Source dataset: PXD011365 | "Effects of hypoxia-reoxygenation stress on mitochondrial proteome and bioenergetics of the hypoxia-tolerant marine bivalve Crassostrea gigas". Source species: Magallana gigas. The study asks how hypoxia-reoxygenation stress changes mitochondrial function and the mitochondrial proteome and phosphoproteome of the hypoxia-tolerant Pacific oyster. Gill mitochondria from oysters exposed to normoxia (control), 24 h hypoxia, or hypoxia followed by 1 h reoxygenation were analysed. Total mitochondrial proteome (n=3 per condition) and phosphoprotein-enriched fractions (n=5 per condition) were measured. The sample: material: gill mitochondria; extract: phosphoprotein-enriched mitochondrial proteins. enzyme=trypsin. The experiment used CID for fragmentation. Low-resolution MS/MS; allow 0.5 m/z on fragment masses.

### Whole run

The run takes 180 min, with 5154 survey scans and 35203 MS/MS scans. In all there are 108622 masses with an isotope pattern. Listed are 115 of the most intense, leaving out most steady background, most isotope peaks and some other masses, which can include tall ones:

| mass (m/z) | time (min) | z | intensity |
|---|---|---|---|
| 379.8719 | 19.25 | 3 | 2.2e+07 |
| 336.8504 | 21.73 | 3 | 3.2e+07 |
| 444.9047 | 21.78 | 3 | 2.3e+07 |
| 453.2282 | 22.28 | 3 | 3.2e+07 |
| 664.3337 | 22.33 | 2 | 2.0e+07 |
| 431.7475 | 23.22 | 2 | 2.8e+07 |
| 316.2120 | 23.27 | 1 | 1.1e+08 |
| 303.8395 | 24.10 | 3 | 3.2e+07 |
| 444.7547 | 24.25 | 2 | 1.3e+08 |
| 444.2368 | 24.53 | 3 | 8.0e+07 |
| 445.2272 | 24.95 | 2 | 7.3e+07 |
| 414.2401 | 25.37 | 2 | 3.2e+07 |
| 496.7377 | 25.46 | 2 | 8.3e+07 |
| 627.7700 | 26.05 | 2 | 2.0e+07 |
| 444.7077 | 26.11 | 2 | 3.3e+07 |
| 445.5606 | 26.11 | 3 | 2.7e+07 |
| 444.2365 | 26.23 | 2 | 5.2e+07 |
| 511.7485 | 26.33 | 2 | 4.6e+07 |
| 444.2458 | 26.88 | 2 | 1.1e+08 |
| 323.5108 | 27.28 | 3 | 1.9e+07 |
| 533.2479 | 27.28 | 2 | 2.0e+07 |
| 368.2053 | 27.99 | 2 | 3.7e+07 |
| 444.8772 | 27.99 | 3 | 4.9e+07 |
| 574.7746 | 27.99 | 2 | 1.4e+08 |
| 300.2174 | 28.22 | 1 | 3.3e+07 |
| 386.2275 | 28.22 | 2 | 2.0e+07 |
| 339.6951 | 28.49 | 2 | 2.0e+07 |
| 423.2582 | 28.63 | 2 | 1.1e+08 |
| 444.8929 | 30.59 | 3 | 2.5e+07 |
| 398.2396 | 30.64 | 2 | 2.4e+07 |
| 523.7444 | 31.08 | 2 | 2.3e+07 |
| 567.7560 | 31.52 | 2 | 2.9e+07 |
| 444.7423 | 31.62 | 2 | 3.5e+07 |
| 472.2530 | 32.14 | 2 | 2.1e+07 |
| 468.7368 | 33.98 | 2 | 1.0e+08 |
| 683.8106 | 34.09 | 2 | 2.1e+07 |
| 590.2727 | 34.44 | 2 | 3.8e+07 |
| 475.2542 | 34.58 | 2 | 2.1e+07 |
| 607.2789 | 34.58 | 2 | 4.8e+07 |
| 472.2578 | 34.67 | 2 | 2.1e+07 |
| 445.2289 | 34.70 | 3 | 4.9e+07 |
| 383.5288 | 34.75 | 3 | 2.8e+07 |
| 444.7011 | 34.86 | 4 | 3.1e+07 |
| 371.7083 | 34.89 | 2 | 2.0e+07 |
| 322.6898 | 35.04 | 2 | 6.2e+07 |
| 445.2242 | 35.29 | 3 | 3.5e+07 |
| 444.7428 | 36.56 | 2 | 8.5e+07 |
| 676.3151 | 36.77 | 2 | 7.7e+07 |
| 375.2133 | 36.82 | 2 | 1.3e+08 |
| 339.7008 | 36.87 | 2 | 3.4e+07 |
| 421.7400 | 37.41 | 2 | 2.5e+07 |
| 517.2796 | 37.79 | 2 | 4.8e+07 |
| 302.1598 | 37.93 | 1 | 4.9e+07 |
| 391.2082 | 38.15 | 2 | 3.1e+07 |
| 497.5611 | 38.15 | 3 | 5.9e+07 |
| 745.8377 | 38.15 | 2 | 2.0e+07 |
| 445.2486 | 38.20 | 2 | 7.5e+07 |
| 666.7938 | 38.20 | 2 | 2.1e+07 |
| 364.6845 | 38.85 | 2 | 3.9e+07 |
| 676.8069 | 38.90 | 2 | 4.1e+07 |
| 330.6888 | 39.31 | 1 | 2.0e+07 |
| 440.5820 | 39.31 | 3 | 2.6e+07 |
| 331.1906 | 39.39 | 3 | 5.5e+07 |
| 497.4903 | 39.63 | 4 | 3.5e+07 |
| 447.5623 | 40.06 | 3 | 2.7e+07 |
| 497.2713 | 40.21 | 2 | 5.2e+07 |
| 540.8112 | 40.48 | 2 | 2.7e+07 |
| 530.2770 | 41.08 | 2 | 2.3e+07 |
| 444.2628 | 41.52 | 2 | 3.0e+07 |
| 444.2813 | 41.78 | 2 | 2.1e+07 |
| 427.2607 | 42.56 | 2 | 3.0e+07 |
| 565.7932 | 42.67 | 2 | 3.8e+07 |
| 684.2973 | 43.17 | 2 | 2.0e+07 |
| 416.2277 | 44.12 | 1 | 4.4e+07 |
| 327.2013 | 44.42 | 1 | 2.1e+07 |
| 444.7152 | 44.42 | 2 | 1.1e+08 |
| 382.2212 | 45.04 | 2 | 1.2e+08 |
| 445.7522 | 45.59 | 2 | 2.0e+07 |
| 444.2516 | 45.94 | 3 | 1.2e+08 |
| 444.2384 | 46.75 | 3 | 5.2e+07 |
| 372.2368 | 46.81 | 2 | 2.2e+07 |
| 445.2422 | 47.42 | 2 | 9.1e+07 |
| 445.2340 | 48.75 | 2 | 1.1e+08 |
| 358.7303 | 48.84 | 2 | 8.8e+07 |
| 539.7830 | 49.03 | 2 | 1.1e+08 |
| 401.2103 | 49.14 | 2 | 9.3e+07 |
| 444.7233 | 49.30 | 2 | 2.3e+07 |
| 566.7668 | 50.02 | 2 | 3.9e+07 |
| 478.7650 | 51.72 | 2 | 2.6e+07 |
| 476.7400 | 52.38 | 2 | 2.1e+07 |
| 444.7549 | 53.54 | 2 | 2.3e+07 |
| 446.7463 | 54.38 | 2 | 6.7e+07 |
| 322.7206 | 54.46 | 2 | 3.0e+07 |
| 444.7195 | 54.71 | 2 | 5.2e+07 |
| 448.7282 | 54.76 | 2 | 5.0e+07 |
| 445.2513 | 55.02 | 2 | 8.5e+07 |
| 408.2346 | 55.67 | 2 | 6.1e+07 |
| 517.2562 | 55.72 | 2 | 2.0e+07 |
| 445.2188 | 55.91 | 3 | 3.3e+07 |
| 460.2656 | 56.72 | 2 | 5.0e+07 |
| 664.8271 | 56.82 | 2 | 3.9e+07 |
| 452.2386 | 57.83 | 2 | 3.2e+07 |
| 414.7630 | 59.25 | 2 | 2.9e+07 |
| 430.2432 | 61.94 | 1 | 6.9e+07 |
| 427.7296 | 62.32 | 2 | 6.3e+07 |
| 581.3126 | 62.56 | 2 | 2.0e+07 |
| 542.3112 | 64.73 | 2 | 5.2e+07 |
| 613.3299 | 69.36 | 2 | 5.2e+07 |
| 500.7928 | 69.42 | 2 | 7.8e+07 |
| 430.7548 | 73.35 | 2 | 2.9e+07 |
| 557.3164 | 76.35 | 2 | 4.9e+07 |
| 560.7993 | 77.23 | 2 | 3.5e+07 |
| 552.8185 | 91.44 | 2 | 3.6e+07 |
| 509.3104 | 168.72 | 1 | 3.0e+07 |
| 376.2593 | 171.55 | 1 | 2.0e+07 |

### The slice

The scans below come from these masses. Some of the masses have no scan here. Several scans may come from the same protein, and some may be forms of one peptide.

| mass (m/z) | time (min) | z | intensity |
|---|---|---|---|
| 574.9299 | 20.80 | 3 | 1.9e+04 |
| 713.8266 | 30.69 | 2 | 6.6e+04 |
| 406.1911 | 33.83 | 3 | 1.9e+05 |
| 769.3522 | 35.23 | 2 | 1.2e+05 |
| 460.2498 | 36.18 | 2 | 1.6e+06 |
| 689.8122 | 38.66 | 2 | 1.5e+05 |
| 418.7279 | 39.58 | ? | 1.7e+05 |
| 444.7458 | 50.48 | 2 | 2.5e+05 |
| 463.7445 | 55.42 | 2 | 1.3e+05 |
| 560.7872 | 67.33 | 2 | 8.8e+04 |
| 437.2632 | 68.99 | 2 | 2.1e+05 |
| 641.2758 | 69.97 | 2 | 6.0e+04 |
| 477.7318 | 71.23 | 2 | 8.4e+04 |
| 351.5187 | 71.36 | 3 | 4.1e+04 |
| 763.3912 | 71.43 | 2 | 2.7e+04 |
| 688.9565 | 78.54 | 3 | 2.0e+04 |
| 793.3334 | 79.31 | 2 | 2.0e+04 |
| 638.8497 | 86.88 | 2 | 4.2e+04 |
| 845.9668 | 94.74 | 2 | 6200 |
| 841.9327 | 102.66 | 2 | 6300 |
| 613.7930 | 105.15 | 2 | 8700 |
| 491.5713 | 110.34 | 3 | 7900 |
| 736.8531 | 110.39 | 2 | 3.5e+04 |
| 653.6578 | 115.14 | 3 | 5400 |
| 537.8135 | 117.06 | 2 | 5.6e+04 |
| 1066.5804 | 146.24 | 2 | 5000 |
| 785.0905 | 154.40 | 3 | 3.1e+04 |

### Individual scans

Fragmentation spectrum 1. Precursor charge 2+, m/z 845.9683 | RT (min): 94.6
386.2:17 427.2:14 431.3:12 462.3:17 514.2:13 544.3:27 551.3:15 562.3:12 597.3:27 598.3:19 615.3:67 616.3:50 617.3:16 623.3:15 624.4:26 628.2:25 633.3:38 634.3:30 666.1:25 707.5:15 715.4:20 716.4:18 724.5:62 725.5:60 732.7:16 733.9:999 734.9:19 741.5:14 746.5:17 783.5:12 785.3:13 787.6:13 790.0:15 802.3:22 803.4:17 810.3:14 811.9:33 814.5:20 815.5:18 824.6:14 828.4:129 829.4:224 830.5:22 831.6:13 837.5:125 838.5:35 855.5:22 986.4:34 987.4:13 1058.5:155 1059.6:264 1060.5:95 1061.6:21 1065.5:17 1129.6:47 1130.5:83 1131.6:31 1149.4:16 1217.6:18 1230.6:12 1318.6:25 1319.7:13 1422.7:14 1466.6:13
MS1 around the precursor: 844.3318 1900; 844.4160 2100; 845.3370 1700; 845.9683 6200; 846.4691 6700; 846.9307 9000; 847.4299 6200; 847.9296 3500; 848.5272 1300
Peak labels:
544.3: b5-H2O
615.3: b6-H2O
633.3: b6
828.4: y8-H2O
829.4: y8-NH3
830.5: y8-NH3 iso1
1058.5: y10
1129.6: y11
ID: IIM(ox)TSAPDTGLLTTIK [0.90]
Protein: Isochorismatase domain-containing protein 2, mitochondrial (CGI_10003157, K1PJT0, Magallana gigas)

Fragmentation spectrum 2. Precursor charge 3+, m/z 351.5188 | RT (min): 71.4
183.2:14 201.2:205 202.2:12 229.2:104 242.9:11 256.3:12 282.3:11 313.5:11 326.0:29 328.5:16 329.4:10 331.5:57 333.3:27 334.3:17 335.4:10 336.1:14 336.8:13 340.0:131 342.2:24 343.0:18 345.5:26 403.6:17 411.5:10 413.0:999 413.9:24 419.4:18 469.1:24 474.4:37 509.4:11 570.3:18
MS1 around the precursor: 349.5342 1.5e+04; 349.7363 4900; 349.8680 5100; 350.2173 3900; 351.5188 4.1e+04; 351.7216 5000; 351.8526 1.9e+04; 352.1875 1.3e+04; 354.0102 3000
Peak labels:
201.2: a2
229.2: b2
331.5: y5^2+
413.0: y6^2+
ID: DLYHLTYK [0.98]
Protein: omega-amidase (A0A8W8MGV4, Magallana gigas)

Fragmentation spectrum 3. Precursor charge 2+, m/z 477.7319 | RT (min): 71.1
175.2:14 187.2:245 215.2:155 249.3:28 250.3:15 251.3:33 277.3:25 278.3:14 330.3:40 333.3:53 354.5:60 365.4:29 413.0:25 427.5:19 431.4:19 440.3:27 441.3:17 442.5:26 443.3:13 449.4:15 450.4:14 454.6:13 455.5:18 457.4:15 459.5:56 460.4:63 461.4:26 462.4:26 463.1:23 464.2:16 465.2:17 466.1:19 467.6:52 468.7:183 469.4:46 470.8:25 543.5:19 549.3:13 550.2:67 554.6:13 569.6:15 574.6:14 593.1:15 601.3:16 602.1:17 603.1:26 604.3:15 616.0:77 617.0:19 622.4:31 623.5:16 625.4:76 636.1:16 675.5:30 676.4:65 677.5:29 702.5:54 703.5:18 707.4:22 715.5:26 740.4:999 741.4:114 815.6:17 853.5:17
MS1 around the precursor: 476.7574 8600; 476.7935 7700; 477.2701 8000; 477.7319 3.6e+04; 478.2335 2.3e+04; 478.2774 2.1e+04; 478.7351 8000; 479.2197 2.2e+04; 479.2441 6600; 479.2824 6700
Peak labels:
187.2: a2
215.2: b2
330.3: b3
333.3: y2
462.4: y3
468.7: precursor-H2O^2+
622.4: b5
623.5: b5 iso1
625.4: y4
740.4: y5
741.4: y5 iso1
ID: TLDYEWK [0.99]
Protein: non-specific serine/threonine protein kinase (J7HDW1, Magallana gigas)

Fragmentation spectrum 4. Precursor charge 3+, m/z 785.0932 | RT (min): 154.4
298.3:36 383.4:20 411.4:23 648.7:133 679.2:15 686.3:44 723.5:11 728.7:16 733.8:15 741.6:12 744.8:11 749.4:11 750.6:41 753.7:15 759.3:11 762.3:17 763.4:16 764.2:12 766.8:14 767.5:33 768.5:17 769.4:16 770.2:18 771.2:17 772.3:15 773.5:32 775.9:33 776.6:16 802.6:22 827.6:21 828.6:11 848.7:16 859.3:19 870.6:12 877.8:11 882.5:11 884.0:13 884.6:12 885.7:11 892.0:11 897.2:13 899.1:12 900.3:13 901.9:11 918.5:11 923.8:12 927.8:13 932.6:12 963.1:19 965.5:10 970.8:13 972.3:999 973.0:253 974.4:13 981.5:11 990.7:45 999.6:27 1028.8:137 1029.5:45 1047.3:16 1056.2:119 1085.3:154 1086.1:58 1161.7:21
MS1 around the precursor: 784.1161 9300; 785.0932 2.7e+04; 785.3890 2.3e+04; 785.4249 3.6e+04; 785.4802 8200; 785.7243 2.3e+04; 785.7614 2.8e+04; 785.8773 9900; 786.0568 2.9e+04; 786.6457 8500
Peak labels:
298.3: b3
411.4: b4
648.7: y16^3+
750.6: b7
802.6: y13^2+
972.3: y16^2+
990.7: b17^2+
1028.8: y17^2+
1085.3: y18^2+
ID: LAILPELFTTEC(cam)HPPIFVQK [0.99]
Protein: omega-amidase (A0A8W8MGV4, Magallana gigas)

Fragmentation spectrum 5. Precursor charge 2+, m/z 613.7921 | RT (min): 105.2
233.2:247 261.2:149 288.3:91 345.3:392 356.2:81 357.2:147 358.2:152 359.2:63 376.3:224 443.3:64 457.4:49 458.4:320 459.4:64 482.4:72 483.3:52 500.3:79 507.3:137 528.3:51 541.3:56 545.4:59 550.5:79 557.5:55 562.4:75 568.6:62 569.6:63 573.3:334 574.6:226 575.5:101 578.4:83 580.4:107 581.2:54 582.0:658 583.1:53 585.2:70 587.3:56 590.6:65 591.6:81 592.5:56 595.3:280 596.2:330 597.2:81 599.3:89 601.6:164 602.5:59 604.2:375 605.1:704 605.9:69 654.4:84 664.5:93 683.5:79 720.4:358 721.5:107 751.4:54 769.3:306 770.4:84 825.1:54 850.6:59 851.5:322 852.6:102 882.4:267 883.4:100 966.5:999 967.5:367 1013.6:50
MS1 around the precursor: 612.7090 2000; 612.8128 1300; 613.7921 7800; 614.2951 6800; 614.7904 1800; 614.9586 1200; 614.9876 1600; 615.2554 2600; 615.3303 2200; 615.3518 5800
Peak labels:
233.2: a2
261.2: b2
345.3: y3
358.2: b3-H2O
376.3: b3
458.4: y4
459.4: y4 iso1
507.3: b4
573.3: y5
605.1: precursor-H2O^2+
654.4: b5
720.4: y6
721.5: y6 iso1
751.4: b6-H2O
769.3: b6
770.4: b6 iso1
851.5: y7
852.6: y7 iso1
882.4: b7
883.4: b7 iso1
966.5: y8
967.5: y8 iso1
ID: M(ox)IDMFDLPTK [0.99]
Protein: Small ribosomal subunit protein uS15m (A0A8W8J3R2, Magallana gigas)

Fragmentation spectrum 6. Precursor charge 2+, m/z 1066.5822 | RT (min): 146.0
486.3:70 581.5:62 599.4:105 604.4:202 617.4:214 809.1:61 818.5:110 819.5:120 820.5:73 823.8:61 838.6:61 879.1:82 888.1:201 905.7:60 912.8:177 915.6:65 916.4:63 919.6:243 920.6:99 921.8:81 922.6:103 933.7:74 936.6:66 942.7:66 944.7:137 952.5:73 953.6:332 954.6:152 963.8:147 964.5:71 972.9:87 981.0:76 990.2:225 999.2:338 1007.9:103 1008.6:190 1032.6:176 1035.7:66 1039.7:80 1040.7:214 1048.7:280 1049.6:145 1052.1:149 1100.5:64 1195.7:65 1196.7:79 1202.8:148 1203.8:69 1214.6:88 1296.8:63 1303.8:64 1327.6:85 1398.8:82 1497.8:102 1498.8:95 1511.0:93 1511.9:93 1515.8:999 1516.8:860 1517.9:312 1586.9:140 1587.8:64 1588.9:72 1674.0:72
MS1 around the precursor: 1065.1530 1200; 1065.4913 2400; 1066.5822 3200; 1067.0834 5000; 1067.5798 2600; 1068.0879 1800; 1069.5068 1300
Peak labels:
599.4: b6-H2O
604.4: y6
617.4: b6
818.5: y8
879.1: y18-H2O^2+
888.1: y18^2+
919.6: y9
920.6: y9 iso1
944.7: y19-H2O^2+
953.6: y19^2+
999.2: b20-H2O^2+
1032.6: y10
1100.5: b11
1195.7: b12-H2O
1202.8: y12
1203.8: y12 iso1
1296.8: b13-H2O
1303.8: y13
1497.8: y15-H2O
1515.8: y15
1516.8: y15 iso1
1586.9: y16
1587.8: y16 iso1
1674.0: y17
ID: IIMTSAPDTGLLTTIKGETAV [0.99]
Protein: Isochorismatase domain-containing protein 2, mitochondrial (CGI_10003157, K1PJT0, Magallana gigas)

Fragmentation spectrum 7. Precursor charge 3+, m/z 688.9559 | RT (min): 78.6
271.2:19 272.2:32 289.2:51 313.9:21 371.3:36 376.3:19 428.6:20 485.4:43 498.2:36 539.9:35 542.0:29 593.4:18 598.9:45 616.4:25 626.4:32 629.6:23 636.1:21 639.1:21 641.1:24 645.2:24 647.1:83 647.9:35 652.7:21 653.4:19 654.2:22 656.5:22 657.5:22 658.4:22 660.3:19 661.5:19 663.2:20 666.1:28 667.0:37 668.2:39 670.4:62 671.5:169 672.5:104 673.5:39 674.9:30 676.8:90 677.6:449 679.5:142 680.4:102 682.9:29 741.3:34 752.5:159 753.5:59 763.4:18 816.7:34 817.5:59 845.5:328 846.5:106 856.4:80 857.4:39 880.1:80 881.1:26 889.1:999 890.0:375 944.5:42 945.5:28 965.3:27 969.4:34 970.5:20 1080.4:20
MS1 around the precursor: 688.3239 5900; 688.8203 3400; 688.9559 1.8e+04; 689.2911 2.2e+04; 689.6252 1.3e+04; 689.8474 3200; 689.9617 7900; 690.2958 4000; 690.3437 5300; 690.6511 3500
Peak labels:
289.2: b2
498.2: y3
542.0: y8^2+
598.9: y9^2+
626.4: y4
741.3: y5
752.5: y11^2+
845.5: y13^2+
856.4: y6
857.4: y6 iso1
880.1: y14-H2O^2+
889.1: y14^2+
965.3: b8-H2O
969.4: y7
970.5: y7 iso1
ID: C(cam)QSGEC(cam)FNLIDDKYC(cam)R [0.99]
Protein: Crumbs-like protein 2 (CGI_10011254, K1RXM6, Magallana gigas)

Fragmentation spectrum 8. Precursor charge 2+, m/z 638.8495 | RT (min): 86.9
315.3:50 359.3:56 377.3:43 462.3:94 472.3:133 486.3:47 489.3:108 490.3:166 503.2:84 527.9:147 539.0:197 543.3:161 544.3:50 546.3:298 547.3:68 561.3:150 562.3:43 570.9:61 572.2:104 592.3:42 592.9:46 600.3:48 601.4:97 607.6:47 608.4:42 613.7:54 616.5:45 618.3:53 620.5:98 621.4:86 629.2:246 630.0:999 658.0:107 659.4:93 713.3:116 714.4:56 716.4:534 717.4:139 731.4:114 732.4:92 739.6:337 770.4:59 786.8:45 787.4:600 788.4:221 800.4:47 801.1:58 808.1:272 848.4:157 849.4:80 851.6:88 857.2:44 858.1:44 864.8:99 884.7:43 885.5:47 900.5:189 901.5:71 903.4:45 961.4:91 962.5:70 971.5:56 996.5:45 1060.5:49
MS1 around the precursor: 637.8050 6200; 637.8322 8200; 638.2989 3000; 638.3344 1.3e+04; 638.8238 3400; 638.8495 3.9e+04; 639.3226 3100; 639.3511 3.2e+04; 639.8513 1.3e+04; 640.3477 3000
Peak labels:
359.3: b4-H2O
377.3: b4
462.3: a5
472.3: b5-H2O or y4-NH3
486.3: y10^2+
489.3: y4
490.3: b5
527.9: y11-H2O^2+
543.3: b6-H2O
544.3: b6-H2O iso1
546.3: y5
547.3: y5 iso1
561.3: b6
562.3: b6 iso1
600.3: b7-H2O
618.3: b7
630.0: precursor-H2O^2+
659.4: y6
713.3: b8-H2O
714.4: b8-H2O iso1
716.4: y7
717.4: y7 iso1
731.4: b8
787.4: y8
885.5: b10-H2O
900.5: y9
901.5: y9 iso1
903.4: b10
971.5: y10
ID: FGTAIAGIGDINK [0.99]
Protein: Uncharacterized protein (A0A8W8M7A8, Magallana gigas)

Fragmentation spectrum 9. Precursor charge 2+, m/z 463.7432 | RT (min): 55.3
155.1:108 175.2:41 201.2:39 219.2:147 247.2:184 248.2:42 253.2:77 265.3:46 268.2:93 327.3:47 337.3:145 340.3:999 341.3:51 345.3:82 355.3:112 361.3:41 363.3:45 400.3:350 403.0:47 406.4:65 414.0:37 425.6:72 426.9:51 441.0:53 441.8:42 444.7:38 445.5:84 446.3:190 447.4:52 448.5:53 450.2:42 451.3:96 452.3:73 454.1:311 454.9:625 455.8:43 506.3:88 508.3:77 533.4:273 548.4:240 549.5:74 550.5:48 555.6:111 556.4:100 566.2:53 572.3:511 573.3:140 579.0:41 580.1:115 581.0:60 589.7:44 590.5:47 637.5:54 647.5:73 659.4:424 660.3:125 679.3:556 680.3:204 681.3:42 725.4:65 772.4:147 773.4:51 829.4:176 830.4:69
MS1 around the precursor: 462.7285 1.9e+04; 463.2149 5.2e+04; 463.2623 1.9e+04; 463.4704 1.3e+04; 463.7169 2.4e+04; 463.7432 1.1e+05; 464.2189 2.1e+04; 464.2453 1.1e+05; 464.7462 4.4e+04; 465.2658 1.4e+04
Peak labels: no assignments
ID: no confident match

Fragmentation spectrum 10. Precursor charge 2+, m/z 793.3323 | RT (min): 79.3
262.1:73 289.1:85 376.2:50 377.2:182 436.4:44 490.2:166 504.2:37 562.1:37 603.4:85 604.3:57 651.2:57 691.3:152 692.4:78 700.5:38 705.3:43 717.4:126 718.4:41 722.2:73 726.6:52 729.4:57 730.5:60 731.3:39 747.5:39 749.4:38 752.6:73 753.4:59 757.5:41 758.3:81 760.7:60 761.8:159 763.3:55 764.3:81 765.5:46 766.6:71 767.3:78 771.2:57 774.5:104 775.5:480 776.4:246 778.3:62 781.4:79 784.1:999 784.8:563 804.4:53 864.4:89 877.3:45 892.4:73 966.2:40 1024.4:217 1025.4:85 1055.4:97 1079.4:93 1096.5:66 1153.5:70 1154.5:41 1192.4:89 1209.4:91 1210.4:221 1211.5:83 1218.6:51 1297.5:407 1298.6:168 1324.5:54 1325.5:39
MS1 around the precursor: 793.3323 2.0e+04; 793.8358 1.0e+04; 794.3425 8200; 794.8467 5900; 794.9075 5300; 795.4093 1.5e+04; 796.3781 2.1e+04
Against scan 7, the neutral mass is about 479.20 Da lighter. The peaks in common include that scan's b2. Moved by the same mass: scan 7's y5 to 262.1 (y2 here), y6 to 377.2 (y3 here), y7 to 490.2 (y4 here).
Peak labels:
262.1: y2
289.1: b2
376.2: b3
377.2: y3
490.2: y4
562.1: b5
603.4: y5
717.4: y6
718.4: y6 iso1
722.2: b6
784.1: precursor-H2O^2+
864.4: y7
966.2: b8-NH3
1024.4: y8
1025.4: y8 iso1
1079.4: b9-NH3
1096.5: b9
1153.5: y9
1154.5: y9 iso1
1192.4: b10-NH3 or y10-H2O
1209.4: b10
1210.4: y10
1211.5: y10 iso1
1297.5: y11
1298.6: y11 iso1
1324.5: b11
1325.5: b11 iso1
ID: C(cam)QSGEC(cam)FNLIDDK [0.99]
Protein: Crumbs-like protein 2 (CGI_10011254, K1RXM6, Magallana gigas)

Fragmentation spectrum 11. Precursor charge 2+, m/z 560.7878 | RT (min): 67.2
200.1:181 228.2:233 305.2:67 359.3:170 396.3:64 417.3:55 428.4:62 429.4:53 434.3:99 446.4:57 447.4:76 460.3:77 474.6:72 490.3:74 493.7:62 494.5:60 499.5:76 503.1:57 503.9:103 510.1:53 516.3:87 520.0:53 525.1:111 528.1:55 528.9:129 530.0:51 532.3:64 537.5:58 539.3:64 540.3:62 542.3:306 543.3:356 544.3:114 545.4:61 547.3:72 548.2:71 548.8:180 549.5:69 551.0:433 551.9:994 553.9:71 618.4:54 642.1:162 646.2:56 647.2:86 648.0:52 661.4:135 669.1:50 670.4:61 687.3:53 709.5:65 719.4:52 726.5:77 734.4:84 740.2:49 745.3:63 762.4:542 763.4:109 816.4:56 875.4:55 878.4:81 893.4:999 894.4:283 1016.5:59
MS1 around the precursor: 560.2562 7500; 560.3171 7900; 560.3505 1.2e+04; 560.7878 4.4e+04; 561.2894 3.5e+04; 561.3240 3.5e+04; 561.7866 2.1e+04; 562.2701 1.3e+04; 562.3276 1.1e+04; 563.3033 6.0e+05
Peak labels:
200.1: a2
228.2: b2
305.2: y3
359.3: b3
434.3: y4
447.4: y8^2+
460.3: b4
503.9: y9^2+
547.3: y5
551.9: precursor-H2O^2+
661.4: y6
670.4: b6-NH3
687.3: b6
762.4: y7
763.4: y7 iso1
816.4: b7
875.4: y8-H2O
893.4: y8
894.4: y8 iso1
ID: NLMTNIETGK [0.99]
Protein: Mitochondria-eating protein (A0A8W8KQS5, Magallana gigas)

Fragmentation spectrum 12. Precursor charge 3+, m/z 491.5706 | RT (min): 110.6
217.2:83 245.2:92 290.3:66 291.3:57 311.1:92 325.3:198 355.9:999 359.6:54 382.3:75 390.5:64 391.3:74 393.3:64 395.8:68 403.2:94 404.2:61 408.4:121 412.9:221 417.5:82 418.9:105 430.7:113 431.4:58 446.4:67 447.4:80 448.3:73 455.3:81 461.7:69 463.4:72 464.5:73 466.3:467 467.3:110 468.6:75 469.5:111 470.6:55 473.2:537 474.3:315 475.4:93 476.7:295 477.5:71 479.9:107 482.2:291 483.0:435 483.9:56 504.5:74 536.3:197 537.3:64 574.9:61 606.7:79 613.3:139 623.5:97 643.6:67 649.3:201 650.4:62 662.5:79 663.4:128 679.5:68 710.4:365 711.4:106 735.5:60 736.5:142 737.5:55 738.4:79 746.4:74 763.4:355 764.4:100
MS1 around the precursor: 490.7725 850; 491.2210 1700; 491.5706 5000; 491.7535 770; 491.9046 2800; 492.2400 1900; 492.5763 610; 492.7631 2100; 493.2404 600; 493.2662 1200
Peak labels:
325.3: b5^2+
355.9: y5^2+
382.3: b6^2+
412.9: y6^2+
430.7: b7^2+
466.3: y3
467.3: y3 iso1
469.5: y7^2+
536.3: b4
537.3: b4 iso1
613.3: y4
649.3: b5
650.4: b5 iso1
663.4: y10^2+
710.4: y5
711.4: y5 iso1
746.4: b6-NH3
763.4: b6
764.4: b6 iso1
ID: FC(cam)EVLNPFYQR [0.99]
Protein: Uncharacterized protein (A0A8W8M7A8, Magallana gigas)

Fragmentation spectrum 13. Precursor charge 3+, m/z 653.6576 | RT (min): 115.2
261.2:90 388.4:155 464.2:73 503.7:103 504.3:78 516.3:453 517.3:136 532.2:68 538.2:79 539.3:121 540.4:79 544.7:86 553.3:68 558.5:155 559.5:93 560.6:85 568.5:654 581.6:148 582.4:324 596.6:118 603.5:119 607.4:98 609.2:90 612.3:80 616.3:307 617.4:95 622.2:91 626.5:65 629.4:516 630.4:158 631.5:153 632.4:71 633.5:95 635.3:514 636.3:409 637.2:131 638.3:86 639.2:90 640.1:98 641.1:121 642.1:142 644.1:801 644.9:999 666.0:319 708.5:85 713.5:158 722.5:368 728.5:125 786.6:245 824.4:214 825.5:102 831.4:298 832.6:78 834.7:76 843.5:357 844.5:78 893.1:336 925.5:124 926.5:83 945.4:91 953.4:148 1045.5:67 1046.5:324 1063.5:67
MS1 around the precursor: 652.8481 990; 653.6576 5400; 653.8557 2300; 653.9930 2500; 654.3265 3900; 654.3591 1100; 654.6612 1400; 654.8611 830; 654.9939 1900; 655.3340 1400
Peak labels:
388.4: y3
516.3: y4
517.3: y4 iso1
539.3: y9^2+
568.5: b5
607.4: b11-H2O^2+
612.3: y5-NH3
616.3: b11^2+
629.4: y5
630.4: y5 iso1
666.0: b12^2+
713.5: b13-H2O^2+
722.5: b13^2+
728.5: y6
786.6: b14^2+
843.5: y7
844.5: y7 iso1
893.1: b16^2+
953.4: b9
ID: DLSDHNISAYDVLQNVR [0.99]
Protein: Small ribosomal subunit protein uS15m (A0A8W8J3R2, Magallana gigas)

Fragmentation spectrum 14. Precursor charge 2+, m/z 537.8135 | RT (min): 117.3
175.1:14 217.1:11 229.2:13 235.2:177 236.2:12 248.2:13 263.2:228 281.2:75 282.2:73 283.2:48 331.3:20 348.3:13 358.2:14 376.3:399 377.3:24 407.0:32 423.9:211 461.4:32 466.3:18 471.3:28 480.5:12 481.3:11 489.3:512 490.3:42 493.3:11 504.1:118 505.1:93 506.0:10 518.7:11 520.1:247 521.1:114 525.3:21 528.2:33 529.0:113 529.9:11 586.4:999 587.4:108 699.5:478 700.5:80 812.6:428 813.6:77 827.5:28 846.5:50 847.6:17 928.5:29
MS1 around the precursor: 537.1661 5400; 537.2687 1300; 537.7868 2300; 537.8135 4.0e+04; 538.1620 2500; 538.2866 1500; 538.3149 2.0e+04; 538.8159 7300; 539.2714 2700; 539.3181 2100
Peak labels:
235.2: a2
248.2: y2
263.2: b2
376.3: b3
377.3: b3 iso1
407.0: y7^2+
461.4: a4
489.3: y4 or b4
529.0: precursor-H2O^2+
586.4: y5
587.4: y5 iso1
699.5: y6
700.5: y6 iso1
812.6: y7
813.6: y7 iso1
827.5: b7
928.5: b8
ID: DFLLPQLTK [0.99]
Protein: FYVE, RhoGEF and PH domain-containing protein 1 (A0A8W8LS32, Magallana gigas)

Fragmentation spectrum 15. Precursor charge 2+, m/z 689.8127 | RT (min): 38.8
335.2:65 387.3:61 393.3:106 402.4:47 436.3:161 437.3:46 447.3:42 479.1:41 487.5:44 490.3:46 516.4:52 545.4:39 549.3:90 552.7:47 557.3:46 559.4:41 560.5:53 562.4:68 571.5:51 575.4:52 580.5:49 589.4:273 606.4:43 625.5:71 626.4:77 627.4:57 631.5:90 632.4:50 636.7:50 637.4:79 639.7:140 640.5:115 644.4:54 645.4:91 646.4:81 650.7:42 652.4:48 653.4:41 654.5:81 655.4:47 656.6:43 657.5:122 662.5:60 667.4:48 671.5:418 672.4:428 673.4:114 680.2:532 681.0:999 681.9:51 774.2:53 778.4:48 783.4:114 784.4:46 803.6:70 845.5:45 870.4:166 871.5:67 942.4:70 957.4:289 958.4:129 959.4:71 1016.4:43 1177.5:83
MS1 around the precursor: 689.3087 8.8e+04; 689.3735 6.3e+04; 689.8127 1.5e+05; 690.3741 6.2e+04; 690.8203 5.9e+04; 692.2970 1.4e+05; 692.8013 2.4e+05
Peak labels: no assignments
ID: not identified

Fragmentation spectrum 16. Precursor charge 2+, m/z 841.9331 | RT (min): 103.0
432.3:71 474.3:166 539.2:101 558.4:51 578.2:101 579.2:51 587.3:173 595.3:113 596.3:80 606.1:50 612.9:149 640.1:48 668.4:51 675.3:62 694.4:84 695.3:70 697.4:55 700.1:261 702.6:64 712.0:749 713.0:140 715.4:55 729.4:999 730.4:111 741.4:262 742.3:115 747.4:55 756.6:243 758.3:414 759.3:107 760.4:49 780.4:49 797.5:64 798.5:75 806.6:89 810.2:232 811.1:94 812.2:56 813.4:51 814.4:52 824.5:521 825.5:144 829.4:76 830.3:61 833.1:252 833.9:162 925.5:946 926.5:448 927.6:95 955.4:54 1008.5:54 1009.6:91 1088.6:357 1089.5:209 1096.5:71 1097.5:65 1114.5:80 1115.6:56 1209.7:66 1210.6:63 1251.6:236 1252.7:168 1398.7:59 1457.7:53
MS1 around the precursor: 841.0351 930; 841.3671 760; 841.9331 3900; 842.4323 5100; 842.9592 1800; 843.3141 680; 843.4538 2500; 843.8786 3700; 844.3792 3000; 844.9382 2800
Peak labels:
432.3: b4
474.3: y4
578.2: b5-NH3
579.2: b5-NH3 iso1
587.3: y5
595.3: b5
700.1: y11^2+
741.4: b6-NH3
742.3: b6-NH3 iso1
756.6: y12^2+
758.3: b6
759.3: b6 iso1
833.1: precursor-H2O^2+
925.5: y8
926.5: y8 iso1
955.4: a8
1088.6: y9
1089.5: y9 iso1
1096.5: b9
1209.7: b10
1210.6: b10 iso1
1251.6: y10
1252.7: y10 iso1
1398.7: y11
ID: GNIM(ox)YYPQIIEVAR [0.99]
Protein: Isochorismatase domain-containing protein 2, mitochondrial (CGI_10003157, K1PJT0, Magallana gigas)

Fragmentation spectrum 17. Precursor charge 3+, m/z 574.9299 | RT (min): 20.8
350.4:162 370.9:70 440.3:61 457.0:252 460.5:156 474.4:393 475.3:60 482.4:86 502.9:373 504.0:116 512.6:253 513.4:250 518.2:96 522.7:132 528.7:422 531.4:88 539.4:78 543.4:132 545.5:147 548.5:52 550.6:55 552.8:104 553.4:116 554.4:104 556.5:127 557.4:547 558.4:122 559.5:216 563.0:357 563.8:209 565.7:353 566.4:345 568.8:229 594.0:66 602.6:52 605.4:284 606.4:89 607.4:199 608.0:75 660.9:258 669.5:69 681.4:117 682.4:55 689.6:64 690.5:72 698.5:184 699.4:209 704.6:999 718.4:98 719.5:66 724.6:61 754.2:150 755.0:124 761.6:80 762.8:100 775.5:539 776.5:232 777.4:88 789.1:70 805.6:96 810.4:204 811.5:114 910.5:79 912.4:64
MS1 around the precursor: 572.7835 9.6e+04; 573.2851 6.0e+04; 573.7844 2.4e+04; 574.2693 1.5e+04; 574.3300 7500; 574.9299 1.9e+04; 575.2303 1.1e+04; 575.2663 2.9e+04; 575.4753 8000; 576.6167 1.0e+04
Peak labels:
474.4: y4
475.3: y4 iso1
566.4: b5-H2O
602.6: y5
660.9: b12^2+
681.4: b6-NH3 or y6-H2O
698.5: b6
699.4: y6
789.1: b14^2+
ID: YHPDANPNDPQAQQK [0.95]
Protein: Chaperone protein dnaJ 2 (CGI_10026994, K1R2L1, Magallana gigas)

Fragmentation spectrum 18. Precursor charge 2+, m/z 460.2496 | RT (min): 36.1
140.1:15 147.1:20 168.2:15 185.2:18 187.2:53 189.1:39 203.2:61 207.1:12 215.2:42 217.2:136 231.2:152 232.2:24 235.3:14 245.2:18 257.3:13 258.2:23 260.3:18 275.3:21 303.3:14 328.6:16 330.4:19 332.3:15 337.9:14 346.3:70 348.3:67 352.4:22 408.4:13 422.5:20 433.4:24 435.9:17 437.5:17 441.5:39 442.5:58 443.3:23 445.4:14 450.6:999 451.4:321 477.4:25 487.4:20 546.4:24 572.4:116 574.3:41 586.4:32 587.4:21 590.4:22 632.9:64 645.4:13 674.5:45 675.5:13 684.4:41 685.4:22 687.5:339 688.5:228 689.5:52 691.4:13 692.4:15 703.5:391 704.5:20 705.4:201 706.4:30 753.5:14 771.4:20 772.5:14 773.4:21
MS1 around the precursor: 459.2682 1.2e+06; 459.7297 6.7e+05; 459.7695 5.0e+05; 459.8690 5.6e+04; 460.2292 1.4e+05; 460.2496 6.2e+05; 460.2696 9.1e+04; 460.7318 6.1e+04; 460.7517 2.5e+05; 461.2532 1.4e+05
Peak labels:
189.1: a2
217.2: b2
258.2: y2-NH3
275.3: y2
346.3: y3
348.3: b3
352.4: y6^2+
546.4: a5
572.4: y5
574.3: b5
703.5: y6
704.5: y6 iso1
773.4: b7
ID: SEMIIAQK [0.98]
Protein: Small ribosomal subunit protein uS15m (A0A8W8J3R2, Magallana gigas)

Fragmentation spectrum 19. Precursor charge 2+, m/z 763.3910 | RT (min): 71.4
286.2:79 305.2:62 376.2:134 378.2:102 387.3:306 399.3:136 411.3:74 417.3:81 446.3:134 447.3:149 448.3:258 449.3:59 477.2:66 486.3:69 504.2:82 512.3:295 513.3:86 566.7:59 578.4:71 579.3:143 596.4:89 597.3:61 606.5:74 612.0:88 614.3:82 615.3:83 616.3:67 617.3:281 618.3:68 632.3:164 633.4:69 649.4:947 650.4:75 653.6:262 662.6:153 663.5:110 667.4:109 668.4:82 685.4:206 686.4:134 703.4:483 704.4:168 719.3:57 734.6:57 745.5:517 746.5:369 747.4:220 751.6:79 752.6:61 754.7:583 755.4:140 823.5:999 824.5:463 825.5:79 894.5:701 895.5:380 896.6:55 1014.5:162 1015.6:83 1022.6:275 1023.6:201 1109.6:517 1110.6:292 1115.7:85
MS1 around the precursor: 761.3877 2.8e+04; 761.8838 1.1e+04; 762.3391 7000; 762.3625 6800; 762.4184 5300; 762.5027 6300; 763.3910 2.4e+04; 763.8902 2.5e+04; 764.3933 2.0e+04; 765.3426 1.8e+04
Peak labels:
286.2: b3-H2O
399.3: b4-H2O
411.3: y3
417.3: b4
486.3: b5-H2O
504.2: b5
512.3: y4
513.3: y4 iso1
612.0: y11^2+
614.3: b6-H2O
615.3: b6-NH3
632.3: b6
633.4: b6 iso1
662.6: y12^2+
685.4: b7-H2O
703.4: b7
704.4: b7 iso1
754.7: precursor-H2O^2+
823.5: y7
824.5: y7 iso1
894.5: y8
895.5: y8 iso1
1014.5: b10
1015.6: b10 iso1
1022.6: y9
1023.6: y9 iso1
1109.6: y10
1110.6: y10 iso1
1115.7: b11
ID: DSTLSQAPTITTYK [0.99]
Protein: Coronin (A0A8W8NQH5, Magallana gigas)

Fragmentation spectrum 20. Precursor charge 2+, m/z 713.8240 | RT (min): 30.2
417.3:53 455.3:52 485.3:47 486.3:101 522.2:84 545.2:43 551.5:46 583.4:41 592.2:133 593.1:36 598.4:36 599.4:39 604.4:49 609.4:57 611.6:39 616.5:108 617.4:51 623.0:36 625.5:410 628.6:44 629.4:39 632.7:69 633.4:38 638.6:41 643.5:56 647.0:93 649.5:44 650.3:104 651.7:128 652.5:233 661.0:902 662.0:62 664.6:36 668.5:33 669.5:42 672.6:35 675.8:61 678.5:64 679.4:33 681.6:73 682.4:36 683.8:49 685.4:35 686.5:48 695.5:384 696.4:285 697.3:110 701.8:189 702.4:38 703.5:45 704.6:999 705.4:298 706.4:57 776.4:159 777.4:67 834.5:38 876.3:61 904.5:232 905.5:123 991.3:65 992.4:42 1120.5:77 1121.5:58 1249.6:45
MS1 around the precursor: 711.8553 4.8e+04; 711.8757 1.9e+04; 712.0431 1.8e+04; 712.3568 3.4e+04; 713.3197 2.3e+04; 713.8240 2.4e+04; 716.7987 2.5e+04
Peak labels:
522.2: y5
592.2: b5
593.1: b5 iso1
616.5: b11-H2O^2+
625.5: b11^2+
650.3: y6
661.0: b12^2+
704.6: precursor-H2O^2+
776.4: b7
777.4: b7 iso1
834.5: y8
904.5: b8
905.5: b8 iso1
1120.5: b10
1121.5: b10 iso1
1249.6: b11
ID: KGMQM(ox)LAQSEEAS picked at isotope +1 [0.50] or KGM(ox)QMLAQSEEAS picked at isotope +1 [0.45]
Localization is not certain.
Protein: Small ribosomal subunit protein uS15m (A0A8W8J3R2, Magallana gigas)

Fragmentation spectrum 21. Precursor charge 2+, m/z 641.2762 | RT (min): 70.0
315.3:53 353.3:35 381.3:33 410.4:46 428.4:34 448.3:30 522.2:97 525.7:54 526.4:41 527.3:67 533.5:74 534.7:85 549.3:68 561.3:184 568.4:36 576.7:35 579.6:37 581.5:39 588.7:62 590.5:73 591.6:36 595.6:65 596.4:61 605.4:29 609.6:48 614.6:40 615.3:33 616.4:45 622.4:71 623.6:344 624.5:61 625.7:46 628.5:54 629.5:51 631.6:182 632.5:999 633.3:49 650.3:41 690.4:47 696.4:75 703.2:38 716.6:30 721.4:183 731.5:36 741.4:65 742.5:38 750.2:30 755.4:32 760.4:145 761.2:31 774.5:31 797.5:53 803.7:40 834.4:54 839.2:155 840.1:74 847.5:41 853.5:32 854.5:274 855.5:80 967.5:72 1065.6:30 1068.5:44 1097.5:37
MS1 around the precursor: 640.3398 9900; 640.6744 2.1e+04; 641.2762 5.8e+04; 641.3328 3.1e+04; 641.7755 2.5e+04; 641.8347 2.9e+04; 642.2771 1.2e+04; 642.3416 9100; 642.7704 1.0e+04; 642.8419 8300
Peak labels:
448.3: b4
522.2: y5
561.3: b5
615.3: b6-NH3
632.5: precursor-H2O^2+
650.3: y6
721.4: y7
760.4: b7
761.2: b7 iso1
834.4: y8
847.5: b8
ID: GMQMLAQSEEAS [0.90]
Protein: Small ribosomal subunit protein uS15m (A0A8W8J3R2, Magallana gigas)

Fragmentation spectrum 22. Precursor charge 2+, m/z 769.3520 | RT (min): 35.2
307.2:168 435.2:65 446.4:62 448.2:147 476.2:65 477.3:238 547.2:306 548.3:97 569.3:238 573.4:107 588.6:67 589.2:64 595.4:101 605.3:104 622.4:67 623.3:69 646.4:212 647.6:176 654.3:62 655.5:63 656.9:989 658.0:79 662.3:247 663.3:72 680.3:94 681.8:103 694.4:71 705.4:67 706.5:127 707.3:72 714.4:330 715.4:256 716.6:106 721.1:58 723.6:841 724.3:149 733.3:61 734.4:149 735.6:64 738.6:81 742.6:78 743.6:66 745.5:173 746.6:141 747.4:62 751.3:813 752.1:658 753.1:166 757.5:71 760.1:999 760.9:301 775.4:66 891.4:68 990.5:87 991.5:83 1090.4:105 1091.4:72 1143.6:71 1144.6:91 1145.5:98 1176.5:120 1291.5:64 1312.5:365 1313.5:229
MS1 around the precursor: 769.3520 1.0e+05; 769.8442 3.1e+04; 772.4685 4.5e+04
Peak labels:
547.2: y5
548.3: y5 iso1
595.4: y11^2+
646.4: y6
694.4: b7
745.5: y7
760.1: precursor-H2O^2+
775.4: b8-H2O
ID: SSSSDN(deam)DVVVTSSPR [0.60] or something else [0.40]
Protein: FYVE, RhoGEF and PH domain-containing protein 1 (A0A8W8LS32, Magallana gigas), if the peptide is right

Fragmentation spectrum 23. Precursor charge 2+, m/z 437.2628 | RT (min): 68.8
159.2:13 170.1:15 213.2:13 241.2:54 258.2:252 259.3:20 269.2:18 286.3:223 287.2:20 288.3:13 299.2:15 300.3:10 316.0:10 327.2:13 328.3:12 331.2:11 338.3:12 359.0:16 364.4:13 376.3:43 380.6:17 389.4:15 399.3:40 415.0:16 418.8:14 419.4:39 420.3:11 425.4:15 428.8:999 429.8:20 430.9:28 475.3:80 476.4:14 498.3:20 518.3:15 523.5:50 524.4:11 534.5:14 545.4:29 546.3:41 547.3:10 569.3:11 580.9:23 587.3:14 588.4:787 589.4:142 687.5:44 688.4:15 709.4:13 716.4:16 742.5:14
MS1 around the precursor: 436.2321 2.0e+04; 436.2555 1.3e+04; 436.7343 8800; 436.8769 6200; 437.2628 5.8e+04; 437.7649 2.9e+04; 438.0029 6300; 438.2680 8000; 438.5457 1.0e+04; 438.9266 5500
Peak labels:
258.2: a2
286.3: b2
376.3: y4
399.3: b3
475.3: y5
476.4: y5 iso1
498.3: b4
588.4: y6
589.4: y6 iso1
687.5: y7
688.4: y7 iso1
ID: WVLVGATK [0.95]
Protein: Uncharacterized protein (A0A8W8M7A8, Magallana gigas)

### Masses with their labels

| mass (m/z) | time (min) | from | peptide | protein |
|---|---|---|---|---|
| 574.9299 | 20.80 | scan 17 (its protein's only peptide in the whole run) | YHPDANPNDPQAQQK | Chaperone protein dnaJ 2 (K1R2L1) (rests on one peptide) |
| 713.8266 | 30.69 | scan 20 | KGMQM(ox)LAQSEEAS picked at isotope +1 (site uncertain) | Small ribosomal subunit protein uS15m (A0A8W8J3R2) |
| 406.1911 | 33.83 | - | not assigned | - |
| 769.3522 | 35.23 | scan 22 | SSSSDN(deam)DVVVTSSPR (uncertain) | FYVE, RhoGEF and PH domain-containing protein 1 (A0A8W8LS32), if the peptide is right |
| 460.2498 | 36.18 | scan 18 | SEMIIAQK | Small ribosomal subunit protein uS15m (A0A8W8J3R2) |
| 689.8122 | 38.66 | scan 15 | not assigned | - |
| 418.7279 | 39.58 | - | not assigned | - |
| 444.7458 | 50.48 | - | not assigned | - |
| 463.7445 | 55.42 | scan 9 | not assigned | - |
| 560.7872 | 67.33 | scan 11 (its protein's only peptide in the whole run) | NLMTNIETGK | Mitochondria-eating protein (A0A8W8KQS5) (rests on one peptide) |
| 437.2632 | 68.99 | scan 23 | WVLVGATK | Uncharacterized protein (A0A8W8M7A8) |
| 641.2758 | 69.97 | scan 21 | GMQMLAQSEEAS | Small ribosomal subunit protein uS15m (A0A8W8J3R2) |
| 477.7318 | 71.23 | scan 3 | TLDYEWK | non-specific serine/threonine protein kinase (J7HDW1) |
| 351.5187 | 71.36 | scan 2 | DLYHLTYK | omega-amidase (A0A8W8MGV4) |
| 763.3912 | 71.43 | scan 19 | DSTLSQAPTITTYK | Coronin (A0A8W8NQH5) |
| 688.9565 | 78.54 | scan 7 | C(cam)QSGEC(cam)FNLIDDKYC(cam)R | Crumbs-like protein 2 (K1RXM6) |
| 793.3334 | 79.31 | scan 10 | C(cam)QSGEC(cam)FNLIDDK | Crumbs-like protein 2 (K1RXM6) |
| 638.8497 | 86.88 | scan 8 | FGTAIAGIGDINK | Uncharacterized protein (A0A8W8M7A8) |
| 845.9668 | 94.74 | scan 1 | IIM(ox)TSAPDTGLLTTIK | Isochorismatase domain-containing protein 2, mitochondrial (K1PJT0) |
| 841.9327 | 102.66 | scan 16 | GNIM(ox)YYPQIIEVAR | Isochorismatase domain-containing protein 2, mitochondrial (K1PJT0) |
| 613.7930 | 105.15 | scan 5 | M(ox)IDMFDLPTK | Small ribosomal subunit protein uS15m (A0A8W8J3R2) |
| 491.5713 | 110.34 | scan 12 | FC(cam)EVLNPFYQR | Uncharacterized protein (A0A8W8M7A8) |
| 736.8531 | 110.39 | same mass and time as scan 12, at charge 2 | FC(cam)EVLNPFYQR | Uncharacterized protein (A0A8W8M7A8) |
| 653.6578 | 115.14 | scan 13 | DLSDHNISAYDVLQNVR | Small ribosomal subunit protein uS15m (A0A8W8J3R2) |
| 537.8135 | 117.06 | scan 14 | DFLLPQLTK | FYVE, RhoGEF and PH domain-containing protein 1 (A0A8W8LS32) |
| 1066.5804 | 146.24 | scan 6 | IIMTSAPDTGLLTTIKGETAV | Isochorismatase domain-containing protein 2, mitochondrial (K1PJT0) |
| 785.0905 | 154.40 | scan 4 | LAILPELFTTEC(cam)HPPIFVQK | omega-amidase (A0A8W8MGV4) |

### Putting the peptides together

- Scans 1, 6 and 16: 3 peptides of Isochorismatase domain-containing protein 2, mitochondrial (CGI_10003157, K1PJT0, Magallana gigas). These scans cover residues 29-42 and 184-204 of its 204 residues.
- Scans 2 and 4: 2 peptides of omega-amidase (A0A8W8MGV4, Magallana gigas). These scans cover residues 39-58 and 272-279 of its 280 residues.
- Scans 5, 13, 18, 20 and 21: 5 peptides of Small ribosomal subunit protein uS15m (A0A8W8J3R2, Magallana gigas). These scans cover residues 135-144, 225-232, 349-365 and 413-425 of its 425 residues.
- Scans 7 and 10: 2 peptides of Crumbs-like protein 2 (CGI_10011254, K1RXM6, Magallana gigas). These scans cover residues 56-71 of its 767 residues.
- Scans 8, 12 and 23: 3 peptides of Uncharacterized protein (A0A8W8M7A8, Magallana gigas). These scans cover residues 67-74, 1313-1325 and 1645-1655 of its 2028 residues.